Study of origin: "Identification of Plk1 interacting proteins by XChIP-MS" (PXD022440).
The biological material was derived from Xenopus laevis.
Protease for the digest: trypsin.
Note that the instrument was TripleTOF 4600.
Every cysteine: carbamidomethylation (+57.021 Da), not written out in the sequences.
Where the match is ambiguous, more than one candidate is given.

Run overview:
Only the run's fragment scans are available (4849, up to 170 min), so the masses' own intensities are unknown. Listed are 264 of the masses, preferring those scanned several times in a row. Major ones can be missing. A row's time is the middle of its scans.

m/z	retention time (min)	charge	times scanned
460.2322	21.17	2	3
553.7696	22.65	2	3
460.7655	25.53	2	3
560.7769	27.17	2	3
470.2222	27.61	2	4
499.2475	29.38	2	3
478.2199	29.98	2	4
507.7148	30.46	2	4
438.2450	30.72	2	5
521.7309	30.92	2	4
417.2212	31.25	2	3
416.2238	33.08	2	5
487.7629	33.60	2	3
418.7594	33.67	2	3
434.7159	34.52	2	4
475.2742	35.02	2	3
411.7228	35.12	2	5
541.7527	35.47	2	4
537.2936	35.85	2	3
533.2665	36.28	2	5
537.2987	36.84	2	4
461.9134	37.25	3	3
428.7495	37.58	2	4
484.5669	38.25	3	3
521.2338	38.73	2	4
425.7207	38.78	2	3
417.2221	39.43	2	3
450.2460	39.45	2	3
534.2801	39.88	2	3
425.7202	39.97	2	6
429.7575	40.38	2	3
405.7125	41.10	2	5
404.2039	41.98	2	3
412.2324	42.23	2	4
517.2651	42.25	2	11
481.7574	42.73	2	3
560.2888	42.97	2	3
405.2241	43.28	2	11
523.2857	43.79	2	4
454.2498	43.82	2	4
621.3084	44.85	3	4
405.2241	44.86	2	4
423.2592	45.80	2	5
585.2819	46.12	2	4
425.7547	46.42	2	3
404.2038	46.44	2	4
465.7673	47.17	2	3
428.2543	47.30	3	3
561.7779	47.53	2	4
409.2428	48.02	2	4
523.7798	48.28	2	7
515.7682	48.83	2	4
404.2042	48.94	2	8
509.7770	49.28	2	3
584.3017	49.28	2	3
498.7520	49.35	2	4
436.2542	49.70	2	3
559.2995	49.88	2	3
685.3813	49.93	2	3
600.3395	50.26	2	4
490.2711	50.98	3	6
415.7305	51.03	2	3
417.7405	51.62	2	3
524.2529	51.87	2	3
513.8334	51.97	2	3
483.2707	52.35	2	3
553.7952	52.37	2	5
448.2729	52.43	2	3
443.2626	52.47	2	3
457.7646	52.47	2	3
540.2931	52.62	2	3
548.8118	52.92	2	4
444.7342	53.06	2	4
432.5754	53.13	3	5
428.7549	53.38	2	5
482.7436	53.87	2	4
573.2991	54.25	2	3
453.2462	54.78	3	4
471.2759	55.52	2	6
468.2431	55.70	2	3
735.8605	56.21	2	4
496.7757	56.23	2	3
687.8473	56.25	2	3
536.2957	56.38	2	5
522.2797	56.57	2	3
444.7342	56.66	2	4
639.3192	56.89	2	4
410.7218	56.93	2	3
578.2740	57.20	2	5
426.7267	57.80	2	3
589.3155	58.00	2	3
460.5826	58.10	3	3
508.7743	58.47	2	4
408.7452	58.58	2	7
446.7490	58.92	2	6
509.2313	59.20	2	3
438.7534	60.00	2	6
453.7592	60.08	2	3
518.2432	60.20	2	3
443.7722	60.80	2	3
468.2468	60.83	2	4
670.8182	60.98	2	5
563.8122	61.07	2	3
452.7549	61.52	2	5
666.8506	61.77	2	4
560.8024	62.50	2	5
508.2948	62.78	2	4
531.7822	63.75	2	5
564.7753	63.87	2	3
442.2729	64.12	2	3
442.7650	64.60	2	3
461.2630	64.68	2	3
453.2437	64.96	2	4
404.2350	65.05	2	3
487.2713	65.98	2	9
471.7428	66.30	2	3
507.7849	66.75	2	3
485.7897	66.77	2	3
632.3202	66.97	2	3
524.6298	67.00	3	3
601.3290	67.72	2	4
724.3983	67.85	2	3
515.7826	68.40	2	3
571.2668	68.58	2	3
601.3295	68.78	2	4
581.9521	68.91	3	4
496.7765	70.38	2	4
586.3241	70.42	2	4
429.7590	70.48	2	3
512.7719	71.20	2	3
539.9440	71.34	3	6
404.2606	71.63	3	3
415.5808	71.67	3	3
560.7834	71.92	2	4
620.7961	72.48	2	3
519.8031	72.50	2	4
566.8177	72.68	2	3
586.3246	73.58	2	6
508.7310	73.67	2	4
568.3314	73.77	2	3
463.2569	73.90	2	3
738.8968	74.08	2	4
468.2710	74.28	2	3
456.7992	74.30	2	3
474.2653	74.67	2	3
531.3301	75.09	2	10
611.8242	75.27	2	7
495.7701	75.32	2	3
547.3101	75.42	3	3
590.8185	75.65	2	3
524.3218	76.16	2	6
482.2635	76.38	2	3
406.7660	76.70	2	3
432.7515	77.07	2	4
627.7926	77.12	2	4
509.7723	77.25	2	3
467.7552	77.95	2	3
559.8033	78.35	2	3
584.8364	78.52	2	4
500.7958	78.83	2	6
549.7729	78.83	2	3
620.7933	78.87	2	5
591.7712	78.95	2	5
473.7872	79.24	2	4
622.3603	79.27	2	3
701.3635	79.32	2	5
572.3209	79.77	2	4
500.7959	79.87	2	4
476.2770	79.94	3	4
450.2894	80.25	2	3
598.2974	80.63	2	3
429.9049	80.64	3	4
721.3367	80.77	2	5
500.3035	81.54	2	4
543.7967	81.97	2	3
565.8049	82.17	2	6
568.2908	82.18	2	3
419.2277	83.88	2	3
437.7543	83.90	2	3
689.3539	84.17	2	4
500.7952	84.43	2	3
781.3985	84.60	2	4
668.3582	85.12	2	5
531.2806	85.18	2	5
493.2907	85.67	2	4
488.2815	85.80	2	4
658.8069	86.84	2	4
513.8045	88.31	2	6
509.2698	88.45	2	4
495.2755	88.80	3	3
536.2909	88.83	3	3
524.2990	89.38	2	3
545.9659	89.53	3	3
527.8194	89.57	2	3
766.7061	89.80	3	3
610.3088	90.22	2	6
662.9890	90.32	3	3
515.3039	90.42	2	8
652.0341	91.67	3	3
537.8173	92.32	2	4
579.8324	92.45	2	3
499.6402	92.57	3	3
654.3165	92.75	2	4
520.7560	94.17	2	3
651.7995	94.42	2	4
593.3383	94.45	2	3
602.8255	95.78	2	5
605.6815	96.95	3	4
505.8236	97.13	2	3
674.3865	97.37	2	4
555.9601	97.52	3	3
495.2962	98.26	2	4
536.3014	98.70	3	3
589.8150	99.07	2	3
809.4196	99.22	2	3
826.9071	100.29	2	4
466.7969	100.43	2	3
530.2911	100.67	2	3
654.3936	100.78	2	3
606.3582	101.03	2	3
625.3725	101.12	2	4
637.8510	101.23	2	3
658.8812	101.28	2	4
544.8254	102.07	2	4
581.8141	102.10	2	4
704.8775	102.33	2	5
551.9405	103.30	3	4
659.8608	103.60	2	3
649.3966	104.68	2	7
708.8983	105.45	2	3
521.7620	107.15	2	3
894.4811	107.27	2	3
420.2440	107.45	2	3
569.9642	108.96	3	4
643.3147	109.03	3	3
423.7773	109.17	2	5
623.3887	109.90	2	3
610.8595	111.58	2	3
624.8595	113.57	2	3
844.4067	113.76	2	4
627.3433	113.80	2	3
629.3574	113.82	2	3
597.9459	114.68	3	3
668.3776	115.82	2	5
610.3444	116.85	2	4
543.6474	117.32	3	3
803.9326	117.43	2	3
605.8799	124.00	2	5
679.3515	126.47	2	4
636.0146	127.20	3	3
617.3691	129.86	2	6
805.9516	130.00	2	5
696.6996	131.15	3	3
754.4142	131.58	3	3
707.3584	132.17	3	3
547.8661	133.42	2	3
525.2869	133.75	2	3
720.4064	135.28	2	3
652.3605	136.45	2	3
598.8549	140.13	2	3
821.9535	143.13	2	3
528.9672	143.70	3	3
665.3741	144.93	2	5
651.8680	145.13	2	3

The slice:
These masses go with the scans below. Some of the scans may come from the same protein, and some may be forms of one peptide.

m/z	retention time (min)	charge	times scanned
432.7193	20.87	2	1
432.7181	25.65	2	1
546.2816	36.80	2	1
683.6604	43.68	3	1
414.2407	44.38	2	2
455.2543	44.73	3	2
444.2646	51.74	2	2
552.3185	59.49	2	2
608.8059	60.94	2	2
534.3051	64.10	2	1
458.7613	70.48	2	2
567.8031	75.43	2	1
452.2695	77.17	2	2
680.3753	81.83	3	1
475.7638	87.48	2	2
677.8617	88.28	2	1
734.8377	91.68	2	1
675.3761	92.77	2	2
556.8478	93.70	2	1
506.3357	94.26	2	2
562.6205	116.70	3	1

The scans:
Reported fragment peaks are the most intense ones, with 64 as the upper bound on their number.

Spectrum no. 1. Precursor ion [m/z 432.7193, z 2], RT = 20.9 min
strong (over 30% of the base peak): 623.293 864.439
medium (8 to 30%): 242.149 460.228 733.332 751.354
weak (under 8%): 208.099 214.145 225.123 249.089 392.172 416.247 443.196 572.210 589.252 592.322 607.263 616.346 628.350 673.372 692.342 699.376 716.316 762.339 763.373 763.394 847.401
Top candidate: IQYGNNR, 0.90
Labelled peaks:
y5+: 623.293
y4+: 460.228
b2+: 242.149
y6+: 751.354
y4-NH3+: 443.196
b2-NH3+: 225.123

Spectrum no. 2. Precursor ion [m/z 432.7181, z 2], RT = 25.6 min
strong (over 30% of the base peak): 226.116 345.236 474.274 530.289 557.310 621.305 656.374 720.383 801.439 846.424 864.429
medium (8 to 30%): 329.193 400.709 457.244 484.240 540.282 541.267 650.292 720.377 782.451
Top candidate: GSVM[Oxidation]EGIR, 0.90
Labelled peaks:
parent+: 864.429
y5+: 621.305
y4+: 474.274
y6-CH4SO+: 656.374
b3-H2O+: 226.116
y6+: 720.377
y4-NH3+: 457.244

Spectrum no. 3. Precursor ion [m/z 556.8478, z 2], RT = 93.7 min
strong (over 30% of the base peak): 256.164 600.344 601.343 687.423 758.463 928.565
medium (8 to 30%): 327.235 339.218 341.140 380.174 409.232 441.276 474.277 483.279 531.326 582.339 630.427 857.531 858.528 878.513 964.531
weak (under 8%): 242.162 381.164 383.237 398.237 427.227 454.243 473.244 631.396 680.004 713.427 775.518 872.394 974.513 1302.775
Top candidate: ALAVAGVGSIVR, 0.90
Labelled peaks:
y8+: 758.463
y7+: 687.423
y10+: 928.565
b3+: 256.164
y5+: 531.326
y9+: 857.531

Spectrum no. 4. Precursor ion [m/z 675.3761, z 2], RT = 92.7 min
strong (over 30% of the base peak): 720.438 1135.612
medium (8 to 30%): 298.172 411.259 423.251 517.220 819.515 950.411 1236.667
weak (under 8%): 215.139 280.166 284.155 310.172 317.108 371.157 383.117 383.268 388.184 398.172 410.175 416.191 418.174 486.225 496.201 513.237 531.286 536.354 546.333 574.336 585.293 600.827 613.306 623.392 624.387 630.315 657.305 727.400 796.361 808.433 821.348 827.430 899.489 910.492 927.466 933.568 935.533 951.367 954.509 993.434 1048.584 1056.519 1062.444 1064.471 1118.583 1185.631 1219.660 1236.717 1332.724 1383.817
Top candidate: ITSDNVPSILYK, 0.99
Labelled peaks:
y6+: 720.438
y10+: 1135.612
y7+: 819.515
y11+: 1236.667
y8+: 933.568
y9+: 1048.584
y2+: 310.172
y5+: 623.392
y10-NH3+: 1118.583
b3-H2O+: 284.155
b2+: 215.139
b6+: 630.315
b5-H2O+: 513.237
y4+: 536.354
b9+: 927.466
a9+: 899.489
b11-H2O+: 1185.631

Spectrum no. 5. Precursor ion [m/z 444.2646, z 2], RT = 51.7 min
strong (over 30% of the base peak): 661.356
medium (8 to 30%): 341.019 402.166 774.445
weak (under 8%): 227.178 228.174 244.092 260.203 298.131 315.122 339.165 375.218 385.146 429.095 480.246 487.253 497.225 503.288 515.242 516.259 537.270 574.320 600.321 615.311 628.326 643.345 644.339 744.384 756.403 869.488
Top candidate: LISAQDIK, 0.99
Labelled peaks:
y6+: 661.356
int. SAQD: 402.166
y7+: 774.445
y2+: 260.203
b2+: 227.178
y4+: 503.288
y5+: 574.320
b6+: 628.326
y6-NH3+: 644.339
y3+: 375.218
y6-H2O+: 643.345

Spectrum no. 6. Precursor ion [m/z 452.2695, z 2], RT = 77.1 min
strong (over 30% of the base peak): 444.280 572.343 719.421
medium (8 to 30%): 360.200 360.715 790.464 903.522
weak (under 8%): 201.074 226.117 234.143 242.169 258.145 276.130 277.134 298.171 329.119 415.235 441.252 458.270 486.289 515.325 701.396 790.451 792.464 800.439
Top candidate: LAFGAPISK, 0.99
Labelled peaks:
y7+: 719.421
y6+: 572.343
y4+: 444.280
y5+: 515.325
y2+: 234.143
y8+: 790.451
y7-H2O+: 701.396

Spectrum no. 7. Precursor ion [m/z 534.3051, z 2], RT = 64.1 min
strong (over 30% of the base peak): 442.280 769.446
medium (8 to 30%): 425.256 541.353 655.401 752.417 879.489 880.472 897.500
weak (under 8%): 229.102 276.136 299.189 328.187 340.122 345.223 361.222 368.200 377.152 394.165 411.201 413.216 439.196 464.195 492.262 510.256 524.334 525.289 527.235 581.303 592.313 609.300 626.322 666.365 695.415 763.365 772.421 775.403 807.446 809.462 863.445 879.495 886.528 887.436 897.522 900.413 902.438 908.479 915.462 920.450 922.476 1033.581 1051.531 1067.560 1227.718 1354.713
Top candidate: GLQNNVPGLR, 0.99
Labelled peaks:
y4+: 442.280
y7+: 769.446
y8+: 897.500
y5+: 541.353
y6+: 655.401
y7-NH3+: 752.417
y8-NH3+: 880.472
y4-NH3+: 425.256
b6-NH3+: 609.300
b6+: 626.322
parent-H2O++: 525.289
y3+: 345.223
b4+: 413.216
b8-NH3+: 763.365

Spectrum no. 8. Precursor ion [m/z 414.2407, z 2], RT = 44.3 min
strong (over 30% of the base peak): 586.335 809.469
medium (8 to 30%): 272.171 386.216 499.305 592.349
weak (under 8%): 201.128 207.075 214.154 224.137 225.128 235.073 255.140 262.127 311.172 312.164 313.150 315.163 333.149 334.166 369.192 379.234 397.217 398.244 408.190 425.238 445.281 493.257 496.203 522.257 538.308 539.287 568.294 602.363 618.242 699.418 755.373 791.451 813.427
Top candidate: QLSLNPR, 0.99
Labelled peaks:
y5+: 586.335
y3+: 386.216
y2+: 272.171
y4+: 499.305
y6+: 699.418
a2+: 214.154
y3-NH3+: 369.192
b2-H2O+: 224.137
b4-NH3+: 425.238
b3-H2O+: 311.172
b5-NH3+: 539.287
b5-H2O+: 538.308

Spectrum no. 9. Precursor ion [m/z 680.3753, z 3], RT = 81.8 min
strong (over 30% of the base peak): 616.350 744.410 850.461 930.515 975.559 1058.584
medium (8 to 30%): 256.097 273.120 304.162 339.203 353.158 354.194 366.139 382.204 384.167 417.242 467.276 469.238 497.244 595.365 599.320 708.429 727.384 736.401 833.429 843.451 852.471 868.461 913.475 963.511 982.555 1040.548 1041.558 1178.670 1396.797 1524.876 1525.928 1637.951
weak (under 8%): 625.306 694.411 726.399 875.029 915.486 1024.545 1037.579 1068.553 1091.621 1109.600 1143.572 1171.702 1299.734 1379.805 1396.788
Top candidate: EGSQLKPQIQSVQQAIER, 0.90
Labelled peaks:
y8+: 930.515
y6+: 744.410
y5+: 616.350
y9+: 1058.584
b8-H2O+: 850.461
y13+: 1524.876
y2+: 304.162
y6-NH3+: 727.384
int. GSQ: 273.120
y3+: 417.242
b5-H2O+: 497.244
b8+: 868.461
b9-H2O+: 963.511
y5-NH3+: 599.320
y9-NH3+: 1041.558
y8-NH3+: 913.475
y9-H2O+: 1040.548
b3-H2O+: 256.097
y14+: 1637.951
y6-H2O+: 726.399
y11+: 1299.734
b10+: 1109.600
y12+: 1396.788

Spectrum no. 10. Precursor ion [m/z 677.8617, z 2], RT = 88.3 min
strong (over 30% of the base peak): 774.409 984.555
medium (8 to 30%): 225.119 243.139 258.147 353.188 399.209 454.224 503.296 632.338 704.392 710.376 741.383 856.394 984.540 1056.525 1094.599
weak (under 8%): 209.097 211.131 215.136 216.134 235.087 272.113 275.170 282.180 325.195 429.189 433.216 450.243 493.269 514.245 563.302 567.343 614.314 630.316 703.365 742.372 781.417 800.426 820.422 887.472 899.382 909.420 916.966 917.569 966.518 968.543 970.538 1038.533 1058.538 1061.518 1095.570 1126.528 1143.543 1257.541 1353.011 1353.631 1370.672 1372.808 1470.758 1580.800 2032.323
Top candidate: ELQPIAAELDQK, 0.90
Labelled peaks:
y7+: 774.409
b3-H2O+: 353.188
y10-H2O+: 1094.599
y2-NH3+: 258.147
y9+: 984.540
a2+: 215.136
y2+: 275.170
y5-H2O+: 614.314
y8+: 887.472
y6+: 703.365
y9-H2O+: 966.518
b4-H2O+: 450.243
y10-NH3+: 1095.570

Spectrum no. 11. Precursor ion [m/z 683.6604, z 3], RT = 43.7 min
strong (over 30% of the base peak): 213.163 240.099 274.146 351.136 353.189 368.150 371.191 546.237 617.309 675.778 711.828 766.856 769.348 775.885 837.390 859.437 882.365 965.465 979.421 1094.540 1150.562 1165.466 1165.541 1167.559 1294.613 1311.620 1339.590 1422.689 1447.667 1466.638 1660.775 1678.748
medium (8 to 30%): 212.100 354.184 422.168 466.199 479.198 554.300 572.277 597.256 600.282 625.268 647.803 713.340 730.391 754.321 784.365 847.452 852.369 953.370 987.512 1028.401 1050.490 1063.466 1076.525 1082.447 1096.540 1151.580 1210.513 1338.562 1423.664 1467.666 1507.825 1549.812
Top candidate: LVTEEQHQEAEQQQPSPA, 0.90
Labelled peaks:
b11+: 1294.613
y4+: 371.191
b14+: 1678.748
b10+: 1165.541
b14-H2O+: 1660.775
b8+: 965.465
y4-H2O+: 353.189
b2+: 213.163
b12++: 711.828
b13-H2O++: 766.856
b11++: 647.803

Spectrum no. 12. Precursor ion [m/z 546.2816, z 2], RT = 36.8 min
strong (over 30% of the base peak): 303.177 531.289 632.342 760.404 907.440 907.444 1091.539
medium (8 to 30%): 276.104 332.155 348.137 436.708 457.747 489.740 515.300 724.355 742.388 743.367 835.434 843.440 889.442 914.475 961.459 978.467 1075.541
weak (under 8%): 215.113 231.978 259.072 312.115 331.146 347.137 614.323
Top candidate: IAM[Oxidation]QTLDAGR, 0.99
Labelled peaks:
y7+: 760.404
y6+: 632.342
y3+: 303.177
y8+: 907.440
y5+: 531.289
y7-NH3+: 743.367
y9++: 489.740
y8-CH4SO+: 843.440
y9-CH4SO+: 914.475
y8-H2O+: 889.442
y9-NH3+: 961.459
y9+: 978.467
int. M[Oxidation]Q: 276.104
y7-H2O+: 742.388
y2-NH3+: 215.113
y6-H2O+: 614.323

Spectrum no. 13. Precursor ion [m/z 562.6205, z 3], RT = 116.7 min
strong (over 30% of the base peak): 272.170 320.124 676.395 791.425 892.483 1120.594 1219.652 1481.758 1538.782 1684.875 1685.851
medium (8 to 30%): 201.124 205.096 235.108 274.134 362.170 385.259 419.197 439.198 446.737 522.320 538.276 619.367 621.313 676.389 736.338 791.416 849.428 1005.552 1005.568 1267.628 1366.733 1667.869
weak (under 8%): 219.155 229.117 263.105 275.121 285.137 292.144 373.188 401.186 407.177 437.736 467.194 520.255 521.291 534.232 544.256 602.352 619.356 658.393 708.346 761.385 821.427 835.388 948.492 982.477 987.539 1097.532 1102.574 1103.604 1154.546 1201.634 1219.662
Top candidate: FGDFVDLTDGPHIPR, 0.99
Labelled peaks:
y10+: 1120.594
b3+: 320.124
y11+: 1219.652
y2+: 272.170
y14+: 1538.782
y13+: 1481.758
y12+: 1366.733
y9+: 1005.552
y6+: 676.389
y5+: 619.367
int. DF-CO: 235.108
b2+: 205.096
y8++: 446.737
a4+: 439.198
y4+: 522.320
y3+: 385.259
int. DL-CO: 201.124
int. DFV: 362.170
int. GDFV: 419.197
y7+: 791.416
int. GPH: 292.144
int. DF: 263.105
y9-H2O+: 987.539
int. DL: 229.117
b4+: 467.194
y14-NH3++: 761.385
y10-H2O+: 1102.574
y5-NH3+: 602.352
y11-H2O+: 1201.634
y8-H2O++: 437.736

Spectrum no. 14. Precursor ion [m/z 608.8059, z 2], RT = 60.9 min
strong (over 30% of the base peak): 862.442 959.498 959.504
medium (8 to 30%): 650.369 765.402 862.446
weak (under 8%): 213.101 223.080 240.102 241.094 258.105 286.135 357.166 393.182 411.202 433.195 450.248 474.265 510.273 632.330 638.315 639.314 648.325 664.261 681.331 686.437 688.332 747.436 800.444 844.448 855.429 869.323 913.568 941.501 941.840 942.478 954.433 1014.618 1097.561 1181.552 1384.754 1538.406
Top candidate: EQPPDTVQFR, 0.99
Labelled peaks:
y8+: 959.498
y7+: 862.442
y5+: 650.369
y6+: 765.402
y3+: 450.248
b2-H2O+: 240.102
b2+: 258.105
y8-H2O+: 941.501
int. PPDTVQ: 638.315
int. PDTVQF: 688.332
y8-NH3+: 942.478

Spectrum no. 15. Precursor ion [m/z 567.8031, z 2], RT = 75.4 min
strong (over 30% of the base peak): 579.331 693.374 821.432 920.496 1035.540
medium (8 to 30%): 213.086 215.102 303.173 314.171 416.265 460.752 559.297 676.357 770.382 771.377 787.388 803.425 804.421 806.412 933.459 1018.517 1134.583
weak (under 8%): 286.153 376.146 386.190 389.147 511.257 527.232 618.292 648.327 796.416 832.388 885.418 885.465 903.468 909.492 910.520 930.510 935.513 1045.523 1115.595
Top candidate: VDVQNYLQR, 0.99
Labelled peaks:
y6+: 821.432
y5+: 693.374
y8+: 1035.540
y7+: 920.496
y4+: 579.331
y3+: 416.265
y2+: 303.173
b2+: 215.102
y7++: 460.752
b3+: 314.171
y2-NH3+: 286.153
y7-NH3+: 903.468

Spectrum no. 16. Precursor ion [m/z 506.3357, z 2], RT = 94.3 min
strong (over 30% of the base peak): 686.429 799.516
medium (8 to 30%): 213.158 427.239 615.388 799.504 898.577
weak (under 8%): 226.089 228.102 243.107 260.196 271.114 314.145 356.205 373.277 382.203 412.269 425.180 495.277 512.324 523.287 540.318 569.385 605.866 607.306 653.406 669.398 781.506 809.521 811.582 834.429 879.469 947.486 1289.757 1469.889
Top candidate: LVIANQLLK, 0.99
Labelled peaks:
y6+: 686.429
y5+: 615.388
b2+: 213.158
y7+: 799.504
y8+: 898.577
y2+: 260.196
y3+: 373.277
int. ANQ: 314.145
y6-NH3+: 669.398

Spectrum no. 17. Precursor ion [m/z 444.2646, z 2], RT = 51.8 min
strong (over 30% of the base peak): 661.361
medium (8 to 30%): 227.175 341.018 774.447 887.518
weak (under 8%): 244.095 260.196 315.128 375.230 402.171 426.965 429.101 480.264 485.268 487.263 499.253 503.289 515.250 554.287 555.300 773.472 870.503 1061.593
Same precursor as scan 5 and at about the same time. Recurring here: scan 5's b2+, y4+, y6+ and y7+.
Top candidate: LISAQDIK, 0.99
Labelled peaks:
y6+: 661.361
y7+: 774.447
b2+: 227.175
y4+: 503.289
int. QD: 244.095
y3+: 375.230

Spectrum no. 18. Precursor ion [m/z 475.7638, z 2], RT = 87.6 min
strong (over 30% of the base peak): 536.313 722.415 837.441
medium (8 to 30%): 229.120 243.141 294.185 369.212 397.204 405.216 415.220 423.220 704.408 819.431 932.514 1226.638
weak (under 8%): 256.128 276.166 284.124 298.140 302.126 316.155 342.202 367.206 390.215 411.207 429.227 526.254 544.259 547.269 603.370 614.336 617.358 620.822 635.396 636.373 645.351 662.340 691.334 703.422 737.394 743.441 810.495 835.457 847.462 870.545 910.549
Top candidate: LDSVIEFK, 0.99
Labelled peaks:
y6+: 722.415
y7+: 837.441
y4+: 536.313
y2+: 294.185
b2+: 229.120
y7-H2O+: 819.431
y3-H2O+: 405.216
y3+: 423.220
b4-H2O+: 397.204
b4+: 415.220
y6-H2O+: 704.408
b3+: 316.155
b3-H2O+: 298.140

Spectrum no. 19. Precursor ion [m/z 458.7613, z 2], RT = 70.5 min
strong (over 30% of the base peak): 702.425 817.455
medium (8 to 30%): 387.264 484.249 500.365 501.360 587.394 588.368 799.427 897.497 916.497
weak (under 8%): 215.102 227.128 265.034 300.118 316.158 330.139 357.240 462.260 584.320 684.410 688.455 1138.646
Top candidate: VDDSLLVR, 0.99
Labelled peaks:
y6+: 702.425
y7+: 817.455
y5+: 587.394
y7-H2O+: 799.427
y4+: 500.365
b2+: 215.102
b3+: 330.139
y6-H2O+: 684.410

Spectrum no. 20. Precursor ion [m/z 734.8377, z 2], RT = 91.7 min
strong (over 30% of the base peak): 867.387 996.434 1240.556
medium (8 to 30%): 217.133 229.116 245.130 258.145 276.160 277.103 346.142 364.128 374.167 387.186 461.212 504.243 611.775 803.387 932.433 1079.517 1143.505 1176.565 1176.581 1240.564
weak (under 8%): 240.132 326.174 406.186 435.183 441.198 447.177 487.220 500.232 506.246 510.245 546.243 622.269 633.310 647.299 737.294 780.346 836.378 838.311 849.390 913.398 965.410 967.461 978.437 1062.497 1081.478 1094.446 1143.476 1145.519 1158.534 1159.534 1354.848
Top candidate: DLPFESM[Oxidation]EVEEK, 0.99
Labelled peaks:
y10+: 1240.556
y8+: 996.434
y7+: 867.387
y8-CH4SO+: 932.433
y3-H2O+: 387.186
y7-CH4SO+: 803.387
int. PF: 245.130
y2+: 276.160
int. PFES: 461.212
y2-H2O+: 258.145
y10-H2O++: 611.775
b2+: 229.116
y7-H2O+: 849.390
y5+: 633.310
b3+: 326.174
int. PFESM[Oxidation]E: 737.294
b8+: 965.410
y6+: 780.346
y9+: 1143.476
y8-H2O+: 978.437

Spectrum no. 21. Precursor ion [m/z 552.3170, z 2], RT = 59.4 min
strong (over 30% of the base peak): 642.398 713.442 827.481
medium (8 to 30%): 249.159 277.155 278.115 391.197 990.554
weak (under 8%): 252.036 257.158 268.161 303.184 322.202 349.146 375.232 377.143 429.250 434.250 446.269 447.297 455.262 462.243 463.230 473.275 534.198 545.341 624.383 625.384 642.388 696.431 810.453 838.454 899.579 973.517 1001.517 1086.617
Top candidate: IYNAPVATVR, 0.99
Labelled peaks:
y6+: 642.398
y8+: 827.481
y7+: 713.442
a2+: 249.159
b3+: 391.197
y9+: 990.554
b2+: 277.155
int. YN: 278.115
y8-NH3+: 810.453
y5+: 545.341
b4+: 462.243
y3+: 375.232
y9-NH3+: 973.517
y2-NH3+: 257.158
y4-NH3+: 429.250
y6-H2O+: 624.383
y4+: 446.269

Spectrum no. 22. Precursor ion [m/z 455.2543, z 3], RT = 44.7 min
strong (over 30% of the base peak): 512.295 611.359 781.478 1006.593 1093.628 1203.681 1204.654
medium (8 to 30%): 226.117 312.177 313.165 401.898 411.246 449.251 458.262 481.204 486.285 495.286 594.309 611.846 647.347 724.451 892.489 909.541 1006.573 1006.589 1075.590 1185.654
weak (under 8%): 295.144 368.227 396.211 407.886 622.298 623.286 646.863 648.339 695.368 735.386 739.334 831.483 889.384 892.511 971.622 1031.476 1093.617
Top candidate: AAQSPQGLVTVHR, 0.99
Labelled peaks:
y5+: 611.359
y11-H2O+: 1203.681
y7+: 781.478
y4+: 512.295
y11-NH3+: 1204.654
y8+: 909.541
y6+: 724.451
y3+: 411.246
y9+: 1006.573
y2+: 312.177
y10-H2O+: 1075.590
parent-H2O+++: 449.251
y9-NH3++: 495.286
y8-NH3+: 892.511
b8-H2O+: 735.386
b7-NH3+: 623.286
b7-H2O+: 622.298
y12++: 646.863
y10+: 1093.617

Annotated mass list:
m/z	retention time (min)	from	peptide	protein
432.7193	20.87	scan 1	IQYGNNR	mrpl23.S
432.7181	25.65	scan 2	GSVM[Oxidation]EGIR	a variant or close relative of ak2
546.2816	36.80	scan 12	IAM[Oxidation]QTLDAGR	acads.L
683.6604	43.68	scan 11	LVTEEQHQEAEQQQPSPA	mrpl39.L
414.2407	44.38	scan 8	QLSLNPR	mrpl39.L
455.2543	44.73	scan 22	AAQSPQGLVTVHR	mrpl39.L
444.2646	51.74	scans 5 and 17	LISAQDIK	L-2-hydroxyglutarate dehydrogenase, mitochondrial (A0A974C7W8)
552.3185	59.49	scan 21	IYNAPVATVR	mrpl23.S
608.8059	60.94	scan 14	EQPPDTVQFR	mrpl23.S
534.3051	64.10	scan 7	GLQNNVPGLR	L-2-hydroxyglutarate dehydrogenase, mitochondrial (A0A974C7W8)
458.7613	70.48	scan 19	VDDSLLVR	ak2
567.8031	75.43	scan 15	VDVQNYLQR	mrpl23.S
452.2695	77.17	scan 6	LAFGAPISK	acads.L
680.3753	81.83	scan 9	EGSQLKPQIQSVQQAIER	snu13
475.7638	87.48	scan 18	LDSVIEFK	ak2
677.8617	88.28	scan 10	ELQPIAAELDQK	acads.L
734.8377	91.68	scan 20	DLPFESM[Oxidation]EVEEK	mrpl39.L
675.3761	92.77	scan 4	ITSDNVPSILYK	Small ribosomal subunit protein mS23 (A0A8J0UI92)
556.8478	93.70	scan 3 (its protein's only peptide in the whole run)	ALAVAGVGSIVR	arpc5-a (or a close relative) (rests on one peptide)
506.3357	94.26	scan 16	LVIANQLLK	acads.L
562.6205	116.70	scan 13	FGDFVDLTDGPHIPR	mrpl39.L

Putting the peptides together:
- Scans 1, 14, 15 and 21: 4 peptides of Large ribosomal subunit protein uL23m (mrpl23.S, Q3B8D6). These scans cover residues 34-43, 51-69 and 72-78 of its 153 residues.
- Scans 2, 18 and 19: 3 peptides of Adenylate kinase 2, mitochondrial (ak2, Q8AVD3) or of its close relatives.
- Scans 5, 7 and 17: 2 peptides of L-2-hydroxyglutarate dehydrogenase, mitochondrial (XELAEV_18039619mg, A0A974C7W8). These scans cover residues 147-164 of its 454 residues.
- Scans 6, 10, 12 and 16: 4 peptides of Short-chain specific acyl-CoA dehydrogenase, mitochondrial (acads.L, Q7T0Y5). These scans cover residues 49-60, 260-269, 295-303 and 397-405 of its 409 residues.
- Scans 8, 11, 13, 20 and 22: 5 peptides of Large ribosomal subunit protein mL39 (mrpl39.L, A0A974DL30). These scans cover residues 69-75, 227-238, 258-285 and 337-354 of its 354 residues.